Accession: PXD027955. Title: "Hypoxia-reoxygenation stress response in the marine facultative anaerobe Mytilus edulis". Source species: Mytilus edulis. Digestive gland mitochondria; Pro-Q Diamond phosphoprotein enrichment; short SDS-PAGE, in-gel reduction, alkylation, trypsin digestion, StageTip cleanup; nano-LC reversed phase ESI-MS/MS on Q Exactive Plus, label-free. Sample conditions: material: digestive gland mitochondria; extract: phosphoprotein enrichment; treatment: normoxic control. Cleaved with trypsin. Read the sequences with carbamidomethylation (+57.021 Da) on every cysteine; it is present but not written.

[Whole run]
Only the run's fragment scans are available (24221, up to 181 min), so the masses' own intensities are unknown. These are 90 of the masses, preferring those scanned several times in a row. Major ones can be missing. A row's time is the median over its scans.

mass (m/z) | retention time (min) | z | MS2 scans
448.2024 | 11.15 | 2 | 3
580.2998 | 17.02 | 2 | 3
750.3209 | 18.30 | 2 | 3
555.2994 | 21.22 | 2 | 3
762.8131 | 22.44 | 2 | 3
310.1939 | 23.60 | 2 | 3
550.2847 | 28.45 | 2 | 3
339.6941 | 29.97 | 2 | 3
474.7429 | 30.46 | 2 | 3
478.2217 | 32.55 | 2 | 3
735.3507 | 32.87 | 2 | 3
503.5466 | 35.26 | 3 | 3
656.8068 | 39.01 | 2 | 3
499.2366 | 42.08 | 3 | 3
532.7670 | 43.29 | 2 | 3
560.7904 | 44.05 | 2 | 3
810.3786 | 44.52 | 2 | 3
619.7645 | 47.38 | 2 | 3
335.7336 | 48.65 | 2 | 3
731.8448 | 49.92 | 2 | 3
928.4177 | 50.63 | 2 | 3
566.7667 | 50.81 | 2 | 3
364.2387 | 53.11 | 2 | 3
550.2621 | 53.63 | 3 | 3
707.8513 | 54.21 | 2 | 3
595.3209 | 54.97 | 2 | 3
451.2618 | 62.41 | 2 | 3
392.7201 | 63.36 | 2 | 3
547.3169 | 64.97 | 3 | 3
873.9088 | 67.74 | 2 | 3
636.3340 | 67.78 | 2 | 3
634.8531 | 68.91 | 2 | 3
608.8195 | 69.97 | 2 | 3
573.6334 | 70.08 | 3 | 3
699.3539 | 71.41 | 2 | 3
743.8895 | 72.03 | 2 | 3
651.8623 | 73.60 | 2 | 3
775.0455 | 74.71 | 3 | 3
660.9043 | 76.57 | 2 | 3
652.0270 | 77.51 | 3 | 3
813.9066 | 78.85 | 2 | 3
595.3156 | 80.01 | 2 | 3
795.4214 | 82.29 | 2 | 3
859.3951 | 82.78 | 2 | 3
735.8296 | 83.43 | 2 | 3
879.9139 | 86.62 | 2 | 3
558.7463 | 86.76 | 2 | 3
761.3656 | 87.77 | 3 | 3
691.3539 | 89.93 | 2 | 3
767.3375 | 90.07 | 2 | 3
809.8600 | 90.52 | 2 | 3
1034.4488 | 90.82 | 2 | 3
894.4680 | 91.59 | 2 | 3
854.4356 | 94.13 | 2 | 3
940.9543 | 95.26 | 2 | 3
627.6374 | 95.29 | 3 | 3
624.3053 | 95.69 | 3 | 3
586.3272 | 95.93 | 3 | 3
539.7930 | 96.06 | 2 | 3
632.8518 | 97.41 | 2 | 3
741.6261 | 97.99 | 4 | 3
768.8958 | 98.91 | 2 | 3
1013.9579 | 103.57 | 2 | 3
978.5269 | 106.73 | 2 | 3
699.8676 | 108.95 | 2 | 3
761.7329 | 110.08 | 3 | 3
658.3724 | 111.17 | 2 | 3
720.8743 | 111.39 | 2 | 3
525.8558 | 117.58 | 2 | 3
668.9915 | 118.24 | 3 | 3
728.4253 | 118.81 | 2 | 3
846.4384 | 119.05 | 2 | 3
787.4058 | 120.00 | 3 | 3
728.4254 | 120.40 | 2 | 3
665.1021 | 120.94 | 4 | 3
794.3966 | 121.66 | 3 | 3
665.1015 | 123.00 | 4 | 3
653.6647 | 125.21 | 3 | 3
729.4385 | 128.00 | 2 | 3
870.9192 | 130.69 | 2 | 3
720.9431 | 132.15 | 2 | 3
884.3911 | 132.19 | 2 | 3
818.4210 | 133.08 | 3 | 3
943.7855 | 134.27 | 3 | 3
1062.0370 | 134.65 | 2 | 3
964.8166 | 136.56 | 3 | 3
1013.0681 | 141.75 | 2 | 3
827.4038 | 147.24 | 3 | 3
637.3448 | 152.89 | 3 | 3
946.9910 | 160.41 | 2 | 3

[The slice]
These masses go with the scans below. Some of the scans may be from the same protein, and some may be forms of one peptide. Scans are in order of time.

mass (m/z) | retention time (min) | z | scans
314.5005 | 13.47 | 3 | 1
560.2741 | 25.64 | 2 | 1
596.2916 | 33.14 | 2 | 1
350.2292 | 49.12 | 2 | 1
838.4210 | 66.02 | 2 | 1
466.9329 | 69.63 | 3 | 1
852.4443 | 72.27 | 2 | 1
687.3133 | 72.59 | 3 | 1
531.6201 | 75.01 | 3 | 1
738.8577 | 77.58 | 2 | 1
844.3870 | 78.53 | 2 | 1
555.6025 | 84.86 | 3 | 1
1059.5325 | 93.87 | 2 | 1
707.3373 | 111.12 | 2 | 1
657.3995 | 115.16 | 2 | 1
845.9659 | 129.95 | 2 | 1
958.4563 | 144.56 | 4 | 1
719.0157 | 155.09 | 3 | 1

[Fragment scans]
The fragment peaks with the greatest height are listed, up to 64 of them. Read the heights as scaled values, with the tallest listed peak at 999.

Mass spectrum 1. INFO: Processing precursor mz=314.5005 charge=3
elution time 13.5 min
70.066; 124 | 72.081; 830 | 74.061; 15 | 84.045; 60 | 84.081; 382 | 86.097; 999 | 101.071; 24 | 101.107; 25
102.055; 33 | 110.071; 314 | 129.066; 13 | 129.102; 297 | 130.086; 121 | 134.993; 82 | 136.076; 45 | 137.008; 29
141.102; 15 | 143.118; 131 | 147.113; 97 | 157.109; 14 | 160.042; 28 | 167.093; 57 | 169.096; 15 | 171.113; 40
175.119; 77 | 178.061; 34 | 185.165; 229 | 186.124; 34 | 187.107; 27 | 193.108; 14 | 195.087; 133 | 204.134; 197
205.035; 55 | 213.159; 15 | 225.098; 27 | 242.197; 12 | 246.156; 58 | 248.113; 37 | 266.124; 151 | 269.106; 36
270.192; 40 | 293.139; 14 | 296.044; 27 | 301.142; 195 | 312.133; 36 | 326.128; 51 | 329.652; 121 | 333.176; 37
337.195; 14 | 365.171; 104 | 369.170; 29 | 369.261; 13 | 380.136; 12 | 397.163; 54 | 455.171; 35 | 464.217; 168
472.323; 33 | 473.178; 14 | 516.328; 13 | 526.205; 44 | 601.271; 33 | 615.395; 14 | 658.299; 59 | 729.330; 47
Proposed peptides:
* LVAGHMEGK [0.99]
Peaks accounted for: 86.097: imm. L/I; 72.081: imm. V; 84.081: imm. K-NH3; 110.071: imm. H; 129.102: y1-H2O; 185.165: a2; 204.134: y2; 301.142: y5++; 464.217: y4; 266.124: internal AGH; 195.087: internal GH; 143.118: internal VA-CO; 130.086: y1-NH3; 329.652: y6++; 365.171: y7++; 147.113: y1; 84.045: imm. E-H2O; 658.299: y6; 167.093: y3++; 397.163: internal AGHM; 326.128: internal GHM; 729.330: y7; 171.113: internal VA; 333.176: y3; 269.106: internal HM; 455.171: internal GHME; 186.124: y2-H2O; 601.271: y5; 102.055: imm. E; 187.107: y2-NH3; 101.107: imm. K; 101.071: internal AG-CO; 74.061: y1++; 213.159: b2; 129.066: internal AG

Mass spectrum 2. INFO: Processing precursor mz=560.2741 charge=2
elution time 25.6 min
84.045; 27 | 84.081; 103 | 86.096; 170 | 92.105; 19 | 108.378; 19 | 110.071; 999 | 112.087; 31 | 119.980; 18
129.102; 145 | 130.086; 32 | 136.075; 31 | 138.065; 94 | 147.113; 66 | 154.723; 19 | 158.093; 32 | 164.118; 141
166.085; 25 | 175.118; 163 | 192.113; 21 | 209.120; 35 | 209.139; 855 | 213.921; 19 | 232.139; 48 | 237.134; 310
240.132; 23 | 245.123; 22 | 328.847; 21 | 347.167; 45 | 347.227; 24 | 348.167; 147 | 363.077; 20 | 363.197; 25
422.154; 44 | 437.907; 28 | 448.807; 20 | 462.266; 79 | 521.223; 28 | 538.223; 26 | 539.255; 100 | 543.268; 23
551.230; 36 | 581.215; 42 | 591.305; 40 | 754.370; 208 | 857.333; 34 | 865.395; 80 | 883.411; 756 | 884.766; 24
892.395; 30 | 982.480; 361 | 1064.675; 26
Proposed peptides:
* HVEYEVTSR [0.99]
Peaks accounted for: 110.071: imm. H; 209.139: a2; 883.411: y7; 982.480: y8; 237.134: b2; 754.370: y6; 175.118: y1; 348.167: b3-H2O; 865.395: y7-H2O; 462.266: y4; 422.154: internal EYE; 591.305: y5; 158.093: y1-NH3; 136.075: imm. Y; 112.087: imm. R-NH3; 521.223: internal VEYE; 84.045: imm. E-H2O; 363.197: y3; 245.123: y2-NH3

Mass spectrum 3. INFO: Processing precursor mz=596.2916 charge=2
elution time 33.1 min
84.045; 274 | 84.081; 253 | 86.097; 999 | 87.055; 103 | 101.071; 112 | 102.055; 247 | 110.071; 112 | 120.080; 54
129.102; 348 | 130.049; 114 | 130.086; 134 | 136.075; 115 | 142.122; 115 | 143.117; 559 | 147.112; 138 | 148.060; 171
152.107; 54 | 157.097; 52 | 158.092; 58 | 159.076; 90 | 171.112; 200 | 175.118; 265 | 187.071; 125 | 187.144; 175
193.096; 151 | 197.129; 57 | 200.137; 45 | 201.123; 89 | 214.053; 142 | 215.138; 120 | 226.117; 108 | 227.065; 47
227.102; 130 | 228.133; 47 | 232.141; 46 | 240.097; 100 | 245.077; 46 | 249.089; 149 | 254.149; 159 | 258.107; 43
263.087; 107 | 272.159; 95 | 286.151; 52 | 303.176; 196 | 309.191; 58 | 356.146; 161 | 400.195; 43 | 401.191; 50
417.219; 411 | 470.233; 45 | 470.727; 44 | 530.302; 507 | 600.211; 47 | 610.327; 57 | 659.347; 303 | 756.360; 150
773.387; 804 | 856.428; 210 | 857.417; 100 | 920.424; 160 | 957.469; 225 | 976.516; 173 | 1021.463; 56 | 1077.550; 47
Proposed peptides:
* GLTM[+15.9949]NEINQR [0.99]
Peaks accounted for: 86.097: imm. L/I; 773.387: y6; 143.117: a2; 530.302: y4; 417.219: y3; 659.347: y5; 84.045: imm. E-H2O; 175.118: y1; 102.055: imm. E; 957.469: y8-CH4SO; 856.428: y7-CH4SO; 171.112: b2; 303.176: y2; 187.144: internal LT-CO; 920.424: y7; 254.149: b3-H2O; 756.360: y6-NH3; 249.089: internal TM[+15.9949]; 215.138: internal LT; 101.071: imm. Q; 87.055: imm. N; 272.159: b3; 158.092: y1-NH3; 197.129: internal LT-H2O; 1021.463: y8; 286.151: y2-NH3; 228.133: internal IN; 200.137: internal IN-CO; 400.195: y3-NH3

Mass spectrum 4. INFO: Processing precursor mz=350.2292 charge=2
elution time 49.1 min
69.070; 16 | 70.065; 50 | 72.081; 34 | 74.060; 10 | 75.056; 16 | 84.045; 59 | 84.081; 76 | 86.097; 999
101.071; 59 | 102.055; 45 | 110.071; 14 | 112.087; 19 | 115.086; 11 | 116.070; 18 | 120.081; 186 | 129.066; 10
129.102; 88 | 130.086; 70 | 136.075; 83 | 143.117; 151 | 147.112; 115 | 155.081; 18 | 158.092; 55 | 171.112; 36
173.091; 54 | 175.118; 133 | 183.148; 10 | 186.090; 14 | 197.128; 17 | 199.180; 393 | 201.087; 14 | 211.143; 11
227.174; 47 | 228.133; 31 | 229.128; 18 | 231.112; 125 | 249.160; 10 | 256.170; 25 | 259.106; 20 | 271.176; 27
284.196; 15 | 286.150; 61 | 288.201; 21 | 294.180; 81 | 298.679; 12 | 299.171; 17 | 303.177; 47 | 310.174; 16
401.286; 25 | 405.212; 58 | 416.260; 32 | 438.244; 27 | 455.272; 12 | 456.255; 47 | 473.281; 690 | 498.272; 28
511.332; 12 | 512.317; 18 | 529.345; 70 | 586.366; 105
Proposed peptides:
* LIGLGAR [0.99]
Peaks accounted for: 86.097: imm. L/I; 473.281: y5; 199.180: a2; 143.117: internal IG-CO; 175.118: y1; 586.366: y6; 286.150: y3-NH3; 101.071: internal GA-CO; 158.092: y1-NH3; 303.177: y3; 456.255: y5-NH3; 227.174: b2; 171.112: internal IG; 416.260: y4; 228.133: internal GLG; 112.087: imm. R-NH3; 229.128: y2-NH3; 299.171: internal GLGA; 284.196: b3; 129.066: internal GA

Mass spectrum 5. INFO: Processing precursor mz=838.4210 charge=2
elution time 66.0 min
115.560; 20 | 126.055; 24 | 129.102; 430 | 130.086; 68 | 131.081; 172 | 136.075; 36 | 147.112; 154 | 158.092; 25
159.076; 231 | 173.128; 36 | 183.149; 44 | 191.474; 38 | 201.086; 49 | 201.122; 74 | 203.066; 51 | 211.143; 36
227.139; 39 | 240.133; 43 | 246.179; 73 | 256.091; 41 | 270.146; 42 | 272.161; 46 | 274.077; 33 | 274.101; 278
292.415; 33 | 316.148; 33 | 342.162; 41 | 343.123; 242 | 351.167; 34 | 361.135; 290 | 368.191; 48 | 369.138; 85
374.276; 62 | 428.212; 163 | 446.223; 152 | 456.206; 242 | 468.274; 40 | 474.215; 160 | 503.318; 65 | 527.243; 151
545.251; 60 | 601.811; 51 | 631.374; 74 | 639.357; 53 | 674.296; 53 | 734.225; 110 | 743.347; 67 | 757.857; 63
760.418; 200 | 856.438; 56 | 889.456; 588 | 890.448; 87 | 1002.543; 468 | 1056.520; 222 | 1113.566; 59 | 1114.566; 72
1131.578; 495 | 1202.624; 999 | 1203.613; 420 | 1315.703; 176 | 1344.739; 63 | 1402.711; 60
Proposed peptides:
* SADSLAEIEEQEKVK [0.99]
Peaks accounted for: 1202.624: y10; 889.456: y7; 1131.578: y9; 1002.543: y8; 129.102: y1-H2O; 361.135: b4; 274.101: b3; 456.206: b5-H2O; 343.123: b4-H2O; 159.076: b2; 760.418: y6; 1315.703: y11; 131.081: a2; 474.215: b5; 147.112: y1; 446.223: a5; 527.243: b6-H2O; 631.374: y5; 201.122: internal SL; 246.179: y2; 1114.566: y9-NH3; 130.086: y1-NH3; 503.318: y4; 374.276: y3; 1402.711: y12; 545.251: b6; 1113.566: y9-H2O; 674.296: b7; 203.066: internal DS; 601.811: y10++; 201.086: internal AE; 272.161: internal SLA; 256.091: b3-H2O; 173.128: internal SL-CO; 316.148: internal DSL

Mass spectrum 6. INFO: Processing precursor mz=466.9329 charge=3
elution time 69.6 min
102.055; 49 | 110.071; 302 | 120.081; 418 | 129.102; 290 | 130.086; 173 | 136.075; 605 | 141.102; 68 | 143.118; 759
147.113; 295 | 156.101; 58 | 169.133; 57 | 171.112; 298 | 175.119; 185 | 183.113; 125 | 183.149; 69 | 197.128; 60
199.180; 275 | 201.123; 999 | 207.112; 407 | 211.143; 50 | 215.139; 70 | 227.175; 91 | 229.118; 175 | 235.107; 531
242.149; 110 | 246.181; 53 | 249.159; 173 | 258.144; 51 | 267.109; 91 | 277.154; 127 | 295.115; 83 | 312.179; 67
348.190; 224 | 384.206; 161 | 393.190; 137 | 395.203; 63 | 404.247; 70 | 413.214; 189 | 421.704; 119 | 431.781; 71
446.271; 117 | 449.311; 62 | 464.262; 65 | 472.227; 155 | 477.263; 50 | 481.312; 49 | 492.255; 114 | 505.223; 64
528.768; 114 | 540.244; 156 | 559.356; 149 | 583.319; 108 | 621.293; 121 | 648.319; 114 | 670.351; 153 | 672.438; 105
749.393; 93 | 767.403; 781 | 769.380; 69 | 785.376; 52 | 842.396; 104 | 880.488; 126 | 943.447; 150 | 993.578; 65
Proposed peptides:
* AVAYLLPSGLHEK via the M+1 peak [0.99]
Peaks accounted for: 767.403: y7; 143.118: a2; 136.075: imm. Y; 235.107: internal AY; 207.112: y3++; 110.071: imm. H; 171.112: b2; 147.113: y1; 129.102: y1-H2O; 199.180: internal LL-CO; 348.190: internal AYL; 413.214: y3; 130.086: y1-NH3; 249.159: internal YL-CO; 384.206: y7++; 670.351: y6; 277.154: internal YL; 880.488: y8; 492.255: internal PSGLH; 242.149: b3; 583.319: y5; 749.393: y7-H2O; 267.109: internal HE; 227.175: internal LL; 183.149: internal LP-CO; 993.578: y9; 395.203: y3-H2O; 258.144: y2-H2O; 211.143: internal LP; 102.055: imm. E

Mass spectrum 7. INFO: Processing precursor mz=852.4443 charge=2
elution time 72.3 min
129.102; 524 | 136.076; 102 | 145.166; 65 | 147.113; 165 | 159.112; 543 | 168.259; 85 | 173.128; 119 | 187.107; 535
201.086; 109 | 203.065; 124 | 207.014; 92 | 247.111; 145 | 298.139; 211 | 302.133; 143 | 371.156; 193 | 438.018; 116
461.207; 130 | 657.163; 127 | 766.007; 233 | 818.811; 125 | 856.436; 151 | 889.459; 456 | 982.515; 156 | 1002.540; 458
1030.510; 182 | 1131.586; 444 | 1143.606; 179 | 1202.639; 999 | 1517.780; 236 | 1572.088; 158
Proposed peptides:
* SVDSLAEIEEQEKVK [0.90]
Peaks accounted for: 1202.639: y10; 159.112: a2; 187.107: b2; 129.102: y1-H2O; 1002.540: y8; 889.459: y7; 1131.586: y9; 1517.780: y13; 371.156: b4-H2O; 147.113: y1; 302.133: b3; 203.065: internal DS; 201.086: internal AE

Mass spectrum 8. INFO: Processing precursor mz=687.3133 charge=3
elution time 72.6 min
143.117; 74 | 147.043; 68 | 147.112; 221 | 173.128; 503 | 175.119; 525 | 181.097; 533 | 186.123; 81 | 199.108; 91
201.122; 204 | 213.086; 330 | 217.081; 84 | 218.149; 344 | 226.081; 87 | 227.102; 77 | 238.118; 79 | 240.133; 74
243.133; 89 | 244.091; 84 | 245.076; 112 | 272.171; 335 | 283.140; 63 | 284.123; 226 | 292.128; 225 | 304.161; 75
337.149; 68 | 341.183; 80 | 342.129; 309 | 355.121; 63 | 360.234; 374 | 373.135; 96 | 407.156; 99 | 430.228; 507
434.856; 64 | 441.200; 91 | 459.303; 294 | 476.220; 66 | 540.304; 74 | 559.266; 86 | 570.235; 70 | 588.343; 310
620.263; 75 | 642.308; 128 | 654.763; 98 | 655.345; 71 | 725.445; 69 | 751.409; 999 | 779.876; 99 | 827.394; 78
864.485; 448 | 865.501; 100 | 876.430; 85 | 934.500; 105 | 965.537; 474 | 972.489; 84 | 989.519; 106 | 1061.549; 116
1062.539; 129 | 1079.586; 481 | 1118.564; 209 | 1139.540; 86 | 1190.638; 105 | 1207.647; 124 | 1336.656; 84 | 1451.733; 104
Proposed peptides:
* YQDAMDEQNTLYEVGKR [0.90]
Peaks accounted for: 751.409: y6; 175.119: y1; 1079.586: y9; 965.537: y8; 864.485: y7; 360.234: y3; 588.343: y5; 459.303: y4; 292.128: b2; 1062.539: y9-NH3; 1207.647: y10; 245.076: internal DE; 1190.638: y10-NH3; 1451.733: y12; 407.156: b3; 373.135: internal DEQ; 217.081: internal DE-CO; 244.091: internal QD; 186.123: internal GK; 827.394: y14++; 540.304: y9++

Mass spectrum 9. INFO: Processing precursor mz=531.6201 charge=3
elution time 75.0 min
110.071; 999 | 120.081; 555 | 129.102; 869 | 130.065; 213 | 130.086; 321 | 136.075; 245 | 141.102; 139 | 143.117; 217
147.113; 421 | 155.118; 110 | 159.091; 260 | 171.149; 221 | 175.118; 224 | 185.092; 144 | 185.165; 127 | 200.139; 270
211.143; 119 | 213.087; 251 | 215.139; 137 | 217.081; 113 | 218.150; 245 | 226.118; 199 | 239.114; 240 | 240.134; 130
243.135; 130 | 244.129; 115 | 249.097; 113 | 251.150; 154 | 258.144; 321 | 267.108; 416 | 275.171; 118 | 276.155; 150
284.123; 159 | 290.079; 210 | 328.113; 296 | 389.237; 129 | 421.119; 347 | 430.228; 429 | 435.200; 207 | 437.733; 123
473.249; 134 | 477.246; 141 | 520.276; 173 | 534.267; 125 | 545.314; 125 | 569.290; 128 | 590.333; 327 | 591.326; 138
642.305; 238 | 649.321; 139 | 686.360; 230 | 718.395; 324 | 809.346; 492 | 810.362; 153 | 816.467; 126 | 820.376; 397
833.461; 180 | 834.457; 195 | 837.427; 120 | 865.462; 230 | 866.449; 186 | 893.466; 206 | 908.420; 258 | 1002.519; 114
Proposed peptides:
* HEPLIHFALVCGAK via the M+1 peak [0.99]
Peaks accounted for: 110.071: imm. H; 129.102: y1-H2O; 120.081: imm. F; 147.113: y1; 267.108: b2; 590.333: b5; 718.395: y7; 130.086: y1-NH3; 258.144: y3-NH3; 200.139: y2-H2O; 218.150: y2; 239.114: a2; 865.462: y8; 435.200: y4; 477.246: b4; 473.249: b8++; 534.267: y5; 437.733: b7++; 275.171: y3; 1002.519: y9; 249.097: b2-H2O

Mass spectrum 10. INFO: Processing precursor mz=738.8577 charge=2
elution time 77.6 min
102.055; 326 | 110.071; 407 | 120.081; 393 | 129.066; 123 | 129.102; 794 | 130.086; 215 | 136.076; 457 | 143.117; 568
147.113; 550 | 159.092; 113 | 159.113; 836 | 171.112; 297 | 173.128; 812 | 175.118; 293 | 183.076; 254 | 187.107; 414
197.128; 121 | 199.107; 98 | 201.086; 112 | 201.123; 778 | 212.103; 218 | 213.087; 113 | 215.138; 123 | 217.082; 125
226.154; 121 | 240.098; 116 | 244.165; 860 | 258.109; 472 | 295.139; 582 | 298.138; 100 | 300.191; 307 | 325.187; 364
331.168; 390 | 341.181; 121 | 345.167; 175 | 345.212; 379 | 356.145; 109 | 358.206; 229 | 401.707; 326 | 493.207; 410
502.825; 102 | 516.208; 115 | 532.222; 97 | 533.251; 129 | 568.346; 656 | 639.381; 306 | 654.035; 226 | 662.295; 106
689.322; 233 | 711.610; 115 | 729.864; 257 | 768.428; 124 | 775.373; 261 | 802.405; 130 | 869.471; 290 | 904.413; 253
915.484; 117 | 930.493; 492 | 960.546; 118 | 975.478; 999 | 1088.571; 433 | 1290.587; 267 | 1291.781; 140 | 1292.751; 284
Against scan 7, the neutral mass is about 227.17 Da lighter. The peaks in common include scan 7's b2 and y1. Moved by the same mass: that scan's y7 to 662.295 (y5 here), y8 to 775.373 (y6 here), y9 to 904.413 (y7 here), y10 to 975.478 (y8 here), y13 to 1290.587 (y11 here).
Proposed peptides:
* SVDSLAEIEEQEK [0.99]
Peaks accounted for: 975.478: y8; 159.113: a2; 129.102: y1-H2O; 147.113: y1; 187.107: b2; 102.055: imm. E; 1290.587: y11; 775.373: y6; 729.864: precursor-H2O++; 904.413: y7; 130.086: y1-NH3; 533.251: y4; 662.295: y5

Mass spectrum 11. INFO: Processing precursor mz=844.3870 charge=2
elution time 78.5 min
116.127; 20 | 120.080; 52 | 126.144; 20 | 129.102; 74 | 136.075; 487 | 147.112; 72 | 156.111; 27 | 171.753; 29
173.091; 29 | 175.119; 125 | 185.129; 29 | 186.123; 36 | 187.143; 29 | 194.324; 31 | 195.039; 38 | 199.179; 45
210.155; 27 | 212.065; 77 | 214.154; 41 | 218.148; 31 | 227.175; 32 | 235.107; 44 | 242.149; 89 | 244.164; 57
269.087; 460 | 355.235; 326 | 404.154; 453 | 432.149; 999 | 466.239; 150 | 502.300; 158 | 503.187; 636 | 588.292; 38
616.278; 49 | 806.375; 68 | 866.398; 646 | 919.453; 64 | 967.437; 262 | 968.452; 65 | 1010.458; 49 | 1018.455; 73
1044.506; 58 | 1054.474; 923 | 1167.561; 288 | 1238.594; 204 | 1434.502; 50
Proposed peptides: none found
Some peaks fit a peptide that may have been co-isolated: NNGYAISTPTSDQYR, 2+, precursor 843.89. Ions: 175.119: y1; 466.239: y3; 866.398: y7; 1054.474: y9; 1167.561: y10; 1238.594: y11

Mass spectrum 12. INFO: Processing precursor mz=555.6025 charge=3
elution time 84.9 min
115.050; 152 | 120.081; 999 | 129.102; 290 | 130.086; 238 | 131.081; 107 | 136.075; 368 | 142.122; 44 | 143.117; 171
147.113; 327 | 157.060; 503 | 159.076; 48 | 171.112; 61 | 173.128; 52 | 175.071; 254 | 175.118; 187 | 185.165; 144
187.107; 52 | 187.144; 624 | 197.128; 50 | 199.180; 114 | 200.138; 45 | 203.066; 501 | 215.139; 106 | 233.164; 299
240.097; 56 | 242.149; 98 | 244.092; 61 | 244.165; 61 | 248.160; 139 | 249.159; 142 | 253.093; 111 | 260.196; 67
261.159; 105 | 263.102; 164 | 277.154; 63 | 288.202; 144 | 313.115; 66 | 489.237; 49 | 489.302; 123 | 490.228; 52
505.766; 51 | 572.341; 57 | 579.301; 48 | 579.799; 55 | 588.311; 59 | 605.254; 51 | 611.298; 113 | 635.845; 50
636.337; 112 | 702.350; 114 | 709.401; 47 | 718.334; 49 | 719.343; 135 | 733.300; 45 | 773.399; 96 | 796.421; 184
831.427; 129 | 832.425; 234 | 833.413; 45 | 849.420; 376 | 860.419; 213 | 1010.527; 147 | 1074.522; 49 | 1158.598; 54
Proposed peptides:
* SDAGLFDVSHM[+15.9949]LQTK [0.99]
Peaks accounted for: 120.081: imm. F; 203.066: b2; 147.113: y1; 129.102: y1-H2O; 175.071: a2; 130.086: y1-NH3; 860.419: y7; 1010.527: y9-CH4SO; 248.160: y2; 489.302: y4; 611.298: y10++; 636.337: y5; 242.149: internal AGL; 773.399: y6; 313.115: b4-H2O; 244.092: internal DAG; 572.341: y5-CH4SO; 579.799: y10-CH4SO++ isotope; 490.228: internal M[+15.9949]LQT; 1074.522: y9; 579.301: y10-CH4SO++; 709.401: y6-CH4SO

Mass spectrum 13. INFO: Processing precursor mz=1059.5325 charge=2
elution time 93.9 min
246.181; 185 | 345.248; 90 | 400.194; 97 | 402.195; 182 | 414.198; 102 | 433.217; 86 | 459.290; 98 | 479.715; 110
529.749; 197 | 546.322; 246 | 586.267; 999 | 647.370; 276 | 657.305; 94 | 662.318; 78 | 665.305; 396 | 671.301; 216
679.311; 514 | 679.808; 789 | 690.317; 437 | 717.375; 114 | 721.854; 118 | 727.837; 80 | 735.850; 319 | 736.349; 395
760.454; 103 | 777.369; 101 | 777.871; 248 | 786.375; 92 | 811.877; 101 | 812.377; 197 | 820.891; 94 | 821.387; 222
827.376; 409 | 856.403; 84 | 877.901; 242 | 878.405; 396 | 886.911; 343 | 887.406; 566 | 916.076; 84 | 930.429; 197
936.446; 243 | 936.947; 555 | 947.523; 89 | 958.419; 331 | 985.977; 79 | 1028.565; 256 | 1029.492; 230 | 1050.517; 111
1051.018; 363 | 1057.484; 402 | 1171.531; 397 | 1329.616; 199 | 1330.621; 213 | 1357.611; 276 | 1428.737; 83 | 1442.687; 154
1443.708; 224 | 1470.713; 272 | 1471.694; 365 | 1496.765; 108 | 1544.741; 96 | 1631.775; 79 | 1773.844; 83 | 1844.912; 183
Proposed peptides: unassigned

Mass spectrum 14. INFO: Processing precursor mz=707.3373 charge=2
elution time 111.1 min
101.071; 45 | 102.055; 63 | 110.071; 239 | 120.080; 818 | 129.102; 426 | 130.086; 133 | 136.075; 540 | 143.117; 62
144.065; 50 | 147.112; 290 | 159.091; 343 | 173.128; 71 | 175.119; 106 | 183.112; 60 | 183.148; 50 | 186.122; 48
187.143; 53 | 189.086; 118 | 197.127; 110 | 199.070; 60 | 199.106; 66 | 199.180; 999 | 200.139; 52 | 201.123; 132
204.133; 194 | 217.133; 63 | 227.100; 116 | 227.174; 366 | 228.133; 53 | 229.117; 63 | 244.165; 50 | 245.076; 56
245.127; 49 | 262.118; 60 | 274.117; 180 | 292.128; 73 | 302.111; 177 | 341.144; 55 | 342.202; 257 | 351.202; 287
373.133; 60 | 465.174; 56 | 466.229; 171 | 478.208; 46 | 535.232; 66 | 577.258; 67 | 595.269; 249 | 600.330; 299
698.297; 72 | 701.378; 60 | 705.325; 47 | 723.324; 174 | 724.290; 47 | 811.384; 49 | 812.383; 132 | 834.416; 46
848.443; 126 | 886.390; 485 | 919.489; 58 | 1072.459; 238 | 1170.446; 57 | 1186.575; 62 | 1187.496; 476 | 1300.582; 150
Proposed peptides:
* ILDWYQEDFGK [0.99]
Peaks accounted for: 199.180: a2; 120.080: imm. F; 136.075: imm. Y; 886.390: y7; 1187.496: y9; 129.102: y1-H2O; 227.174: b2; 159.091: imm. W; 147.112: y1; 351.202: y3; 342.202: b3; 595.269: y5; 1072.459: y8; 204.133: y2; 274.117: internal DW-CO; 302.111: internal DW; 723.324: y6; 466.229: y4; 1300.582: y10; 130.086: y1-NH3; 201.123: internal LD-CO; 292.128: internal YQ; 577.258: y5-H2O; 102.055: imm. E; 229.117: internal LD; 373.133: internal QED; 245.076: internal ED; 465.174: internal DWY; 186.122: y2-H2O; 705.325: y6-H2O; 478.208: internal WYQ; 101.071: imm. Q

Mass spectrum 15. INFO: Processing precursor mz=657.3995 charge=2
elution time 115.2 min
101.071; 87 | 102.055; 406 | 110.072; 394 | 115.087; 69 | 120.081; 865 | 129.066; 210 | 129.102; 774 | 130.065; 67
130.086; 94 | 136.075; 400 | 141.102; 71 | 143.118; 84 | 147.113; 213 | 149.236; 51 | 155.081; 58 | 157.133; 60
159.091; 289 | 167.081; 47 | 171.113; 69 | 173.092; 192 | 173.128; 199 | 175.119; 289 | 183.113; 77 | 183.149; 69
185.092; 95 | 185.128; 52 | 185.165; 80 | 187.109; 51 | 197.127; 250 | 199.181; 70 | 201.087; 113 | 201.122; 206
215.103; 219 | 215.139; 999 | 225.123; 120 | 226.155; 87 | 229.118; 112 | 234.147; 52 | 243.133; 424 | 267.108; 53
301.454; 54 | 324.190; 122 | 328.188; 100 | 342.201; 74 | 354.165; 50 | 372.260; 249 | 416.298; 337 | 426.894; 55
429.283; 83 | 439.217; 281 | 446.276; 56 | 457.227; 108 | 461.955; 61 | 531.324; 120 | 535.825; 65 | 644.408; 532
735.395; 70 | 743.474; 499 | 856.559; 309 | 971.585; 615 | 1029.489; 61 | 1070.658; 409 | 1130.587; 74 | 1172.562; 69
Proposed peptides: none found

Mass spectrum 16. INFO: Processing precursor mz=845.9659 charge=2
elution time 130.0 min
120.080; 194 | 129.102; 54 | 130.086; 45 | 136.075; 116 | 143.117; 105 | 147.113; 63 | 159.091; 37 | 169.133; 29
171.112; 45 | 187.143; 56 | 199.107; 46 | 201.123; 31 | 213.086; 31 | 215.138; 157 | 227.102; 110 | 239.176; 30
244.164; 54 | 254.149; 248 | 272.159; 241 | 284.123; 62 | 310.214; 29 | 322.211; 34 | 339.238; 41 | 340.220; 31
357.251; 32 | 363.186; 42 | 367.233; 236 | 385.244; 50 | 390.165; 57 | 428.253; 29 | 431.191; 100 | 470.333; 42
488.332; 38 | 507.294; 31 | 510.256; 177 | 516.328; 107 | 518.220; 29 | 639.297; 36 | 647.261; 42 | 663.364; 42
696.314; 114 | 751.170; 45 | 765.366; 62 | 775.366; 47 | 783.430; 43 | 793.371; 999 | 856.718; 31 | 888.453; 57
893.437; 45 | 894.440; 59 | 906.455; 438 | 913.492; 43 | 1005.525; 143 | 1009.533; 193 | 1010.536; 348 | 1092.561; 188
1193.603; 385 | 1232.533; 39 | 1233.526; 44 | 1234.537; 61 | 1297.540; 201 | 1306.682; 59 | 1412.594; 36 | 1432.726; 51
Proposed peptides:
* GLTLLTSVLPGEFSEK [0.99]
Peaks accounted for: 793.371: y7; 906.455: y8; 1193.603: y11; 254.149: b3-H2O; 272.159: b3; 367.233: b4-H2O; 120.080: imm. F; 1092.561: y10; 510.256: y4; 215.138: internal LT; 1005.525: y9; 696.314: y6; 143.117: a2; 431.191: internal PGEF; 147.113: y1; 284.123: internal PGE; 1306.682: y12; 888.453: y8-H2O; 187.143: internal LT-CO; 244.164: a3; 129.102: y1-H2O; 385.244: b4; 775.366: y7-H2O; 130.086: y1-NH3; 171.112: b2; 647.261: internal PGEFSE; 363.186: y3; 639.297: y5; 357.251: a4; 518.220: internal PGEFS; 310.214: internal VLP
Looks chimeric with: RVFIM[+15.9949]DNCEDLIPEYLNFVK, 3+, precursor 844.42. Ions: 507.294: y4; 516.328: b4; 663.364: b5; 1009.533: y8

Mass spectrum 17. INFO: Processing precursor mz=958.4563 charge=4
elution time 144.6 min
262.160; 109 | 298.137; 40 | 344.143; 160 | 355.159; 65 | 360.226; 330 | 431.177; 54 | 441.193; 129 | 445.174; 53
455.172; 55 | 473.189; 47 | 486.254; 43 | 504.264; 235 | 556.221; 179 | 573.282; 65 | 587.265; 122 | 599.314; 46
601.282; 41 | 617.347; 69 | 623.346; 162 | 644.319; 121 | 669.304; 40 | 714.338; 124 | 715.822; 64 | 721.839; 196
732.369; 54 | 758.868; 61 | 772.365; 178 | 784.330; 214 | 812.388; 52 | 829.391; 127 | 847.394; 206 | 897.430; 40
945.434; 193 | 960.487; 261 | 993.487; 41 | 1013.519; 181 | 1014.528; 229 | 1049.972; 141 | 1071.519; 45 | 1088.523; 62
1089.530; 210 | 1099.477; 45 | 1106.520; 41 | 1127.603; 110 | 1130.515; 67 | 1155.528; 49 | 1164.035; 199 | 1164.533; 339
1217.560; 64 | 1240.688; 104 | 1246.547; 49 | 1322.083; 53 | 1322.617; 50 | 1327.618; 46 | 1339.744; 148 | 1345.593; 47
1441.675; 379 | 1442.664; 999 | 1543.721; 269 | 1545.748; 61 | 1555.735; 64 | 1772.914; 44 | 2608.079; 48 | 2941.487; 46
Proposed peptides: no confident match

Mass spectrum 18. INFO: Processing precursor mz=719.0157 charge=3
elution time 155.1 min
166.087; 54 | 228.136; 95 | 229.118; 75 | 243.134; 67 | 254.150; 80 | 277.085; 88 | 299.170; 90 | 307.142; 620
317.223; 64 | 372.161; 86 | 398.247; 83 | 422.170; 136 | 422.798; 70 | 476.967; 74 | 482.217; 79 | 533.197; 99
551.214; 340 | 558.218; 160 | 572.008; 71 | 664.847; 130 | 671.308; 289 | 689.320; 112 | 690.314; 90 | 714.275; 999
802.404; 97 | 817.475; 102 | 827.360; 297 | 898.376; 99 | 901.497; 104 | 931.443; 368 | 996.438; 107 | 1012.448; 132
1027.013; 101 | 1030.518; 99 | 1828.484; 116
Proposed peptides:
* EGIEM[+15.9949]LLEVLNAIYEDCK [0.99]
Peaks accounted for: 714.275: y5; 307.142: y2; 931.443: b8; 551.214: y4; 827.360: y6; 671.308: b6-H2O; 558.218: b5-H2O; 422.170: y3; 1012.448: y8; 689.320: b6; 1030.518: b9; 533.197: y4-H2O; 802.404: b7; 228.136: internal LN; 299.170: internal LNA; 277.085: internal EM[+15.9949]; 229.118: internal EV; 243.134: internal IE

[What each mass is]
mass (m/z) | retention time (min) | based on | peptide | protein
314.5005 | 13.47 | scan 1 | LVAGHMEGK | PDP (A0A8S3TES0)
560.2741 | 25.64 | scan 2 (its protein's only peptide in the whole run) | HVEYEVTSR | SNX8 (A0A8S3VHE9) (rests on one peptide)
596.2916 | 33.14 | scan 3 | GLTM[+15.9949]NEINQR | PDP (A0A8S3TES0)
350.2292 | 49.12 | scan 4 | LIGLGAR | Aminomethyltransferase (A0A8S3QDV7)
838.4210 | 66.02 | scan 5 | SADSLAEIEEQEKVK | a variant or close relative of Vitelline envelope sperm lysin receptor C-terminal domain-containing protein (A0A8S3U4Q1)
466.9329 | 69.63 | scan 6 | AVAYLLPSGLHEK via the M+1 peak | Small ribosomal subunit protein uS9m (A0A8S3VC88)
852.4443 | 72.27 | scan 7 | SVDSLAEIEEQEKVK | a variant or close relative of Vitelline envelope sperm lysin receptor C-terminal domain-containing protein (A0A8S3U4Q1)
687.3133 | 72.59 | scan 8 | YQDAMDEQNTLYEVGKR | Small ribosomal subunit protein uS9m (A0A8S3VC88)
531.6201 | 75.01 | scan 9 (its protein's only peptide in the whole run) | HEPLIHFALVCGAK via the M+1 peak | DEP domain-containing protein (A0A8S3Q908) (rests on one peptide)
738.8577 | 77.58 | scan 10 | SVDSLAEIEEQEK | a variant or close relative of Vitelline envelope sperm lysin receptor C-terminal domain-containing protein (A0A8S3U4Q1)
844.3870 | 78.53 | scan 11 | unknown | -
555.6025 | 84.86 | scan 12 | SDAGLFDVSHM[+15.9949]LQTK | Aminomethyltransferase (A0A8S3QDV7)
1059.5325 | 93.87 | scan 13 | unknown | -
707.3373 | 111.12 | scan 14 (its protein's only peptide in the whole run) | ILDWYQEDFGK | DEP domain-containing protein (A0A8S3Q908) (rests on one peptide)
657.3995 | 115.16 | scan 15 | unknown | -
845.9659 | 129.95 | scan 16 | GLTLLTSVLPGEFSEK | SLC12A4_6 (A0A8S3VH39)
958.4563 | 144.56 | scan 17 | unknown | -
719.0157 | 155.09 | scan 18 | EGIEM[+15.9949]LLEVLNAIYEDCK | Mitochondria-eating protein (A0A8S3TW84)

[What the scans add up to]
- Scans 1 and 3: 2 peptides of PDP (MEDL_41811, A0A8S3TES0). These scans cover residues 78-86 and 98-107 of its 185 residues.
- Scans 4 and 12: 2 peptides of Aminomethyltransferase (MEDL_8693, A0A8S3QDV7). These scans cover residues 72-86 and 255-261 of its 403 residues.
- Scans 5, 7 and 10: 3 peptides of Vitelline envelope sperm lysin receptor C-terminal domain-containing protein (MEDL_50908, A0A8S3U4Q1) or of its close relatives.
- Scans 6 and 8: 2 peptides of Small ribosomal subunit protein uS9m (MEDL_66550, A0A8S3VC88). These scans cover residues 80-96 and 117-129 of its 407 residues.
- Scans 9 and 14: 2 peptides of DEP domain-containing protein (MEDL_7662, A0A8S3Q908). These scans cover residues 1100-1113 and 1158-1168 of its 1203 residues.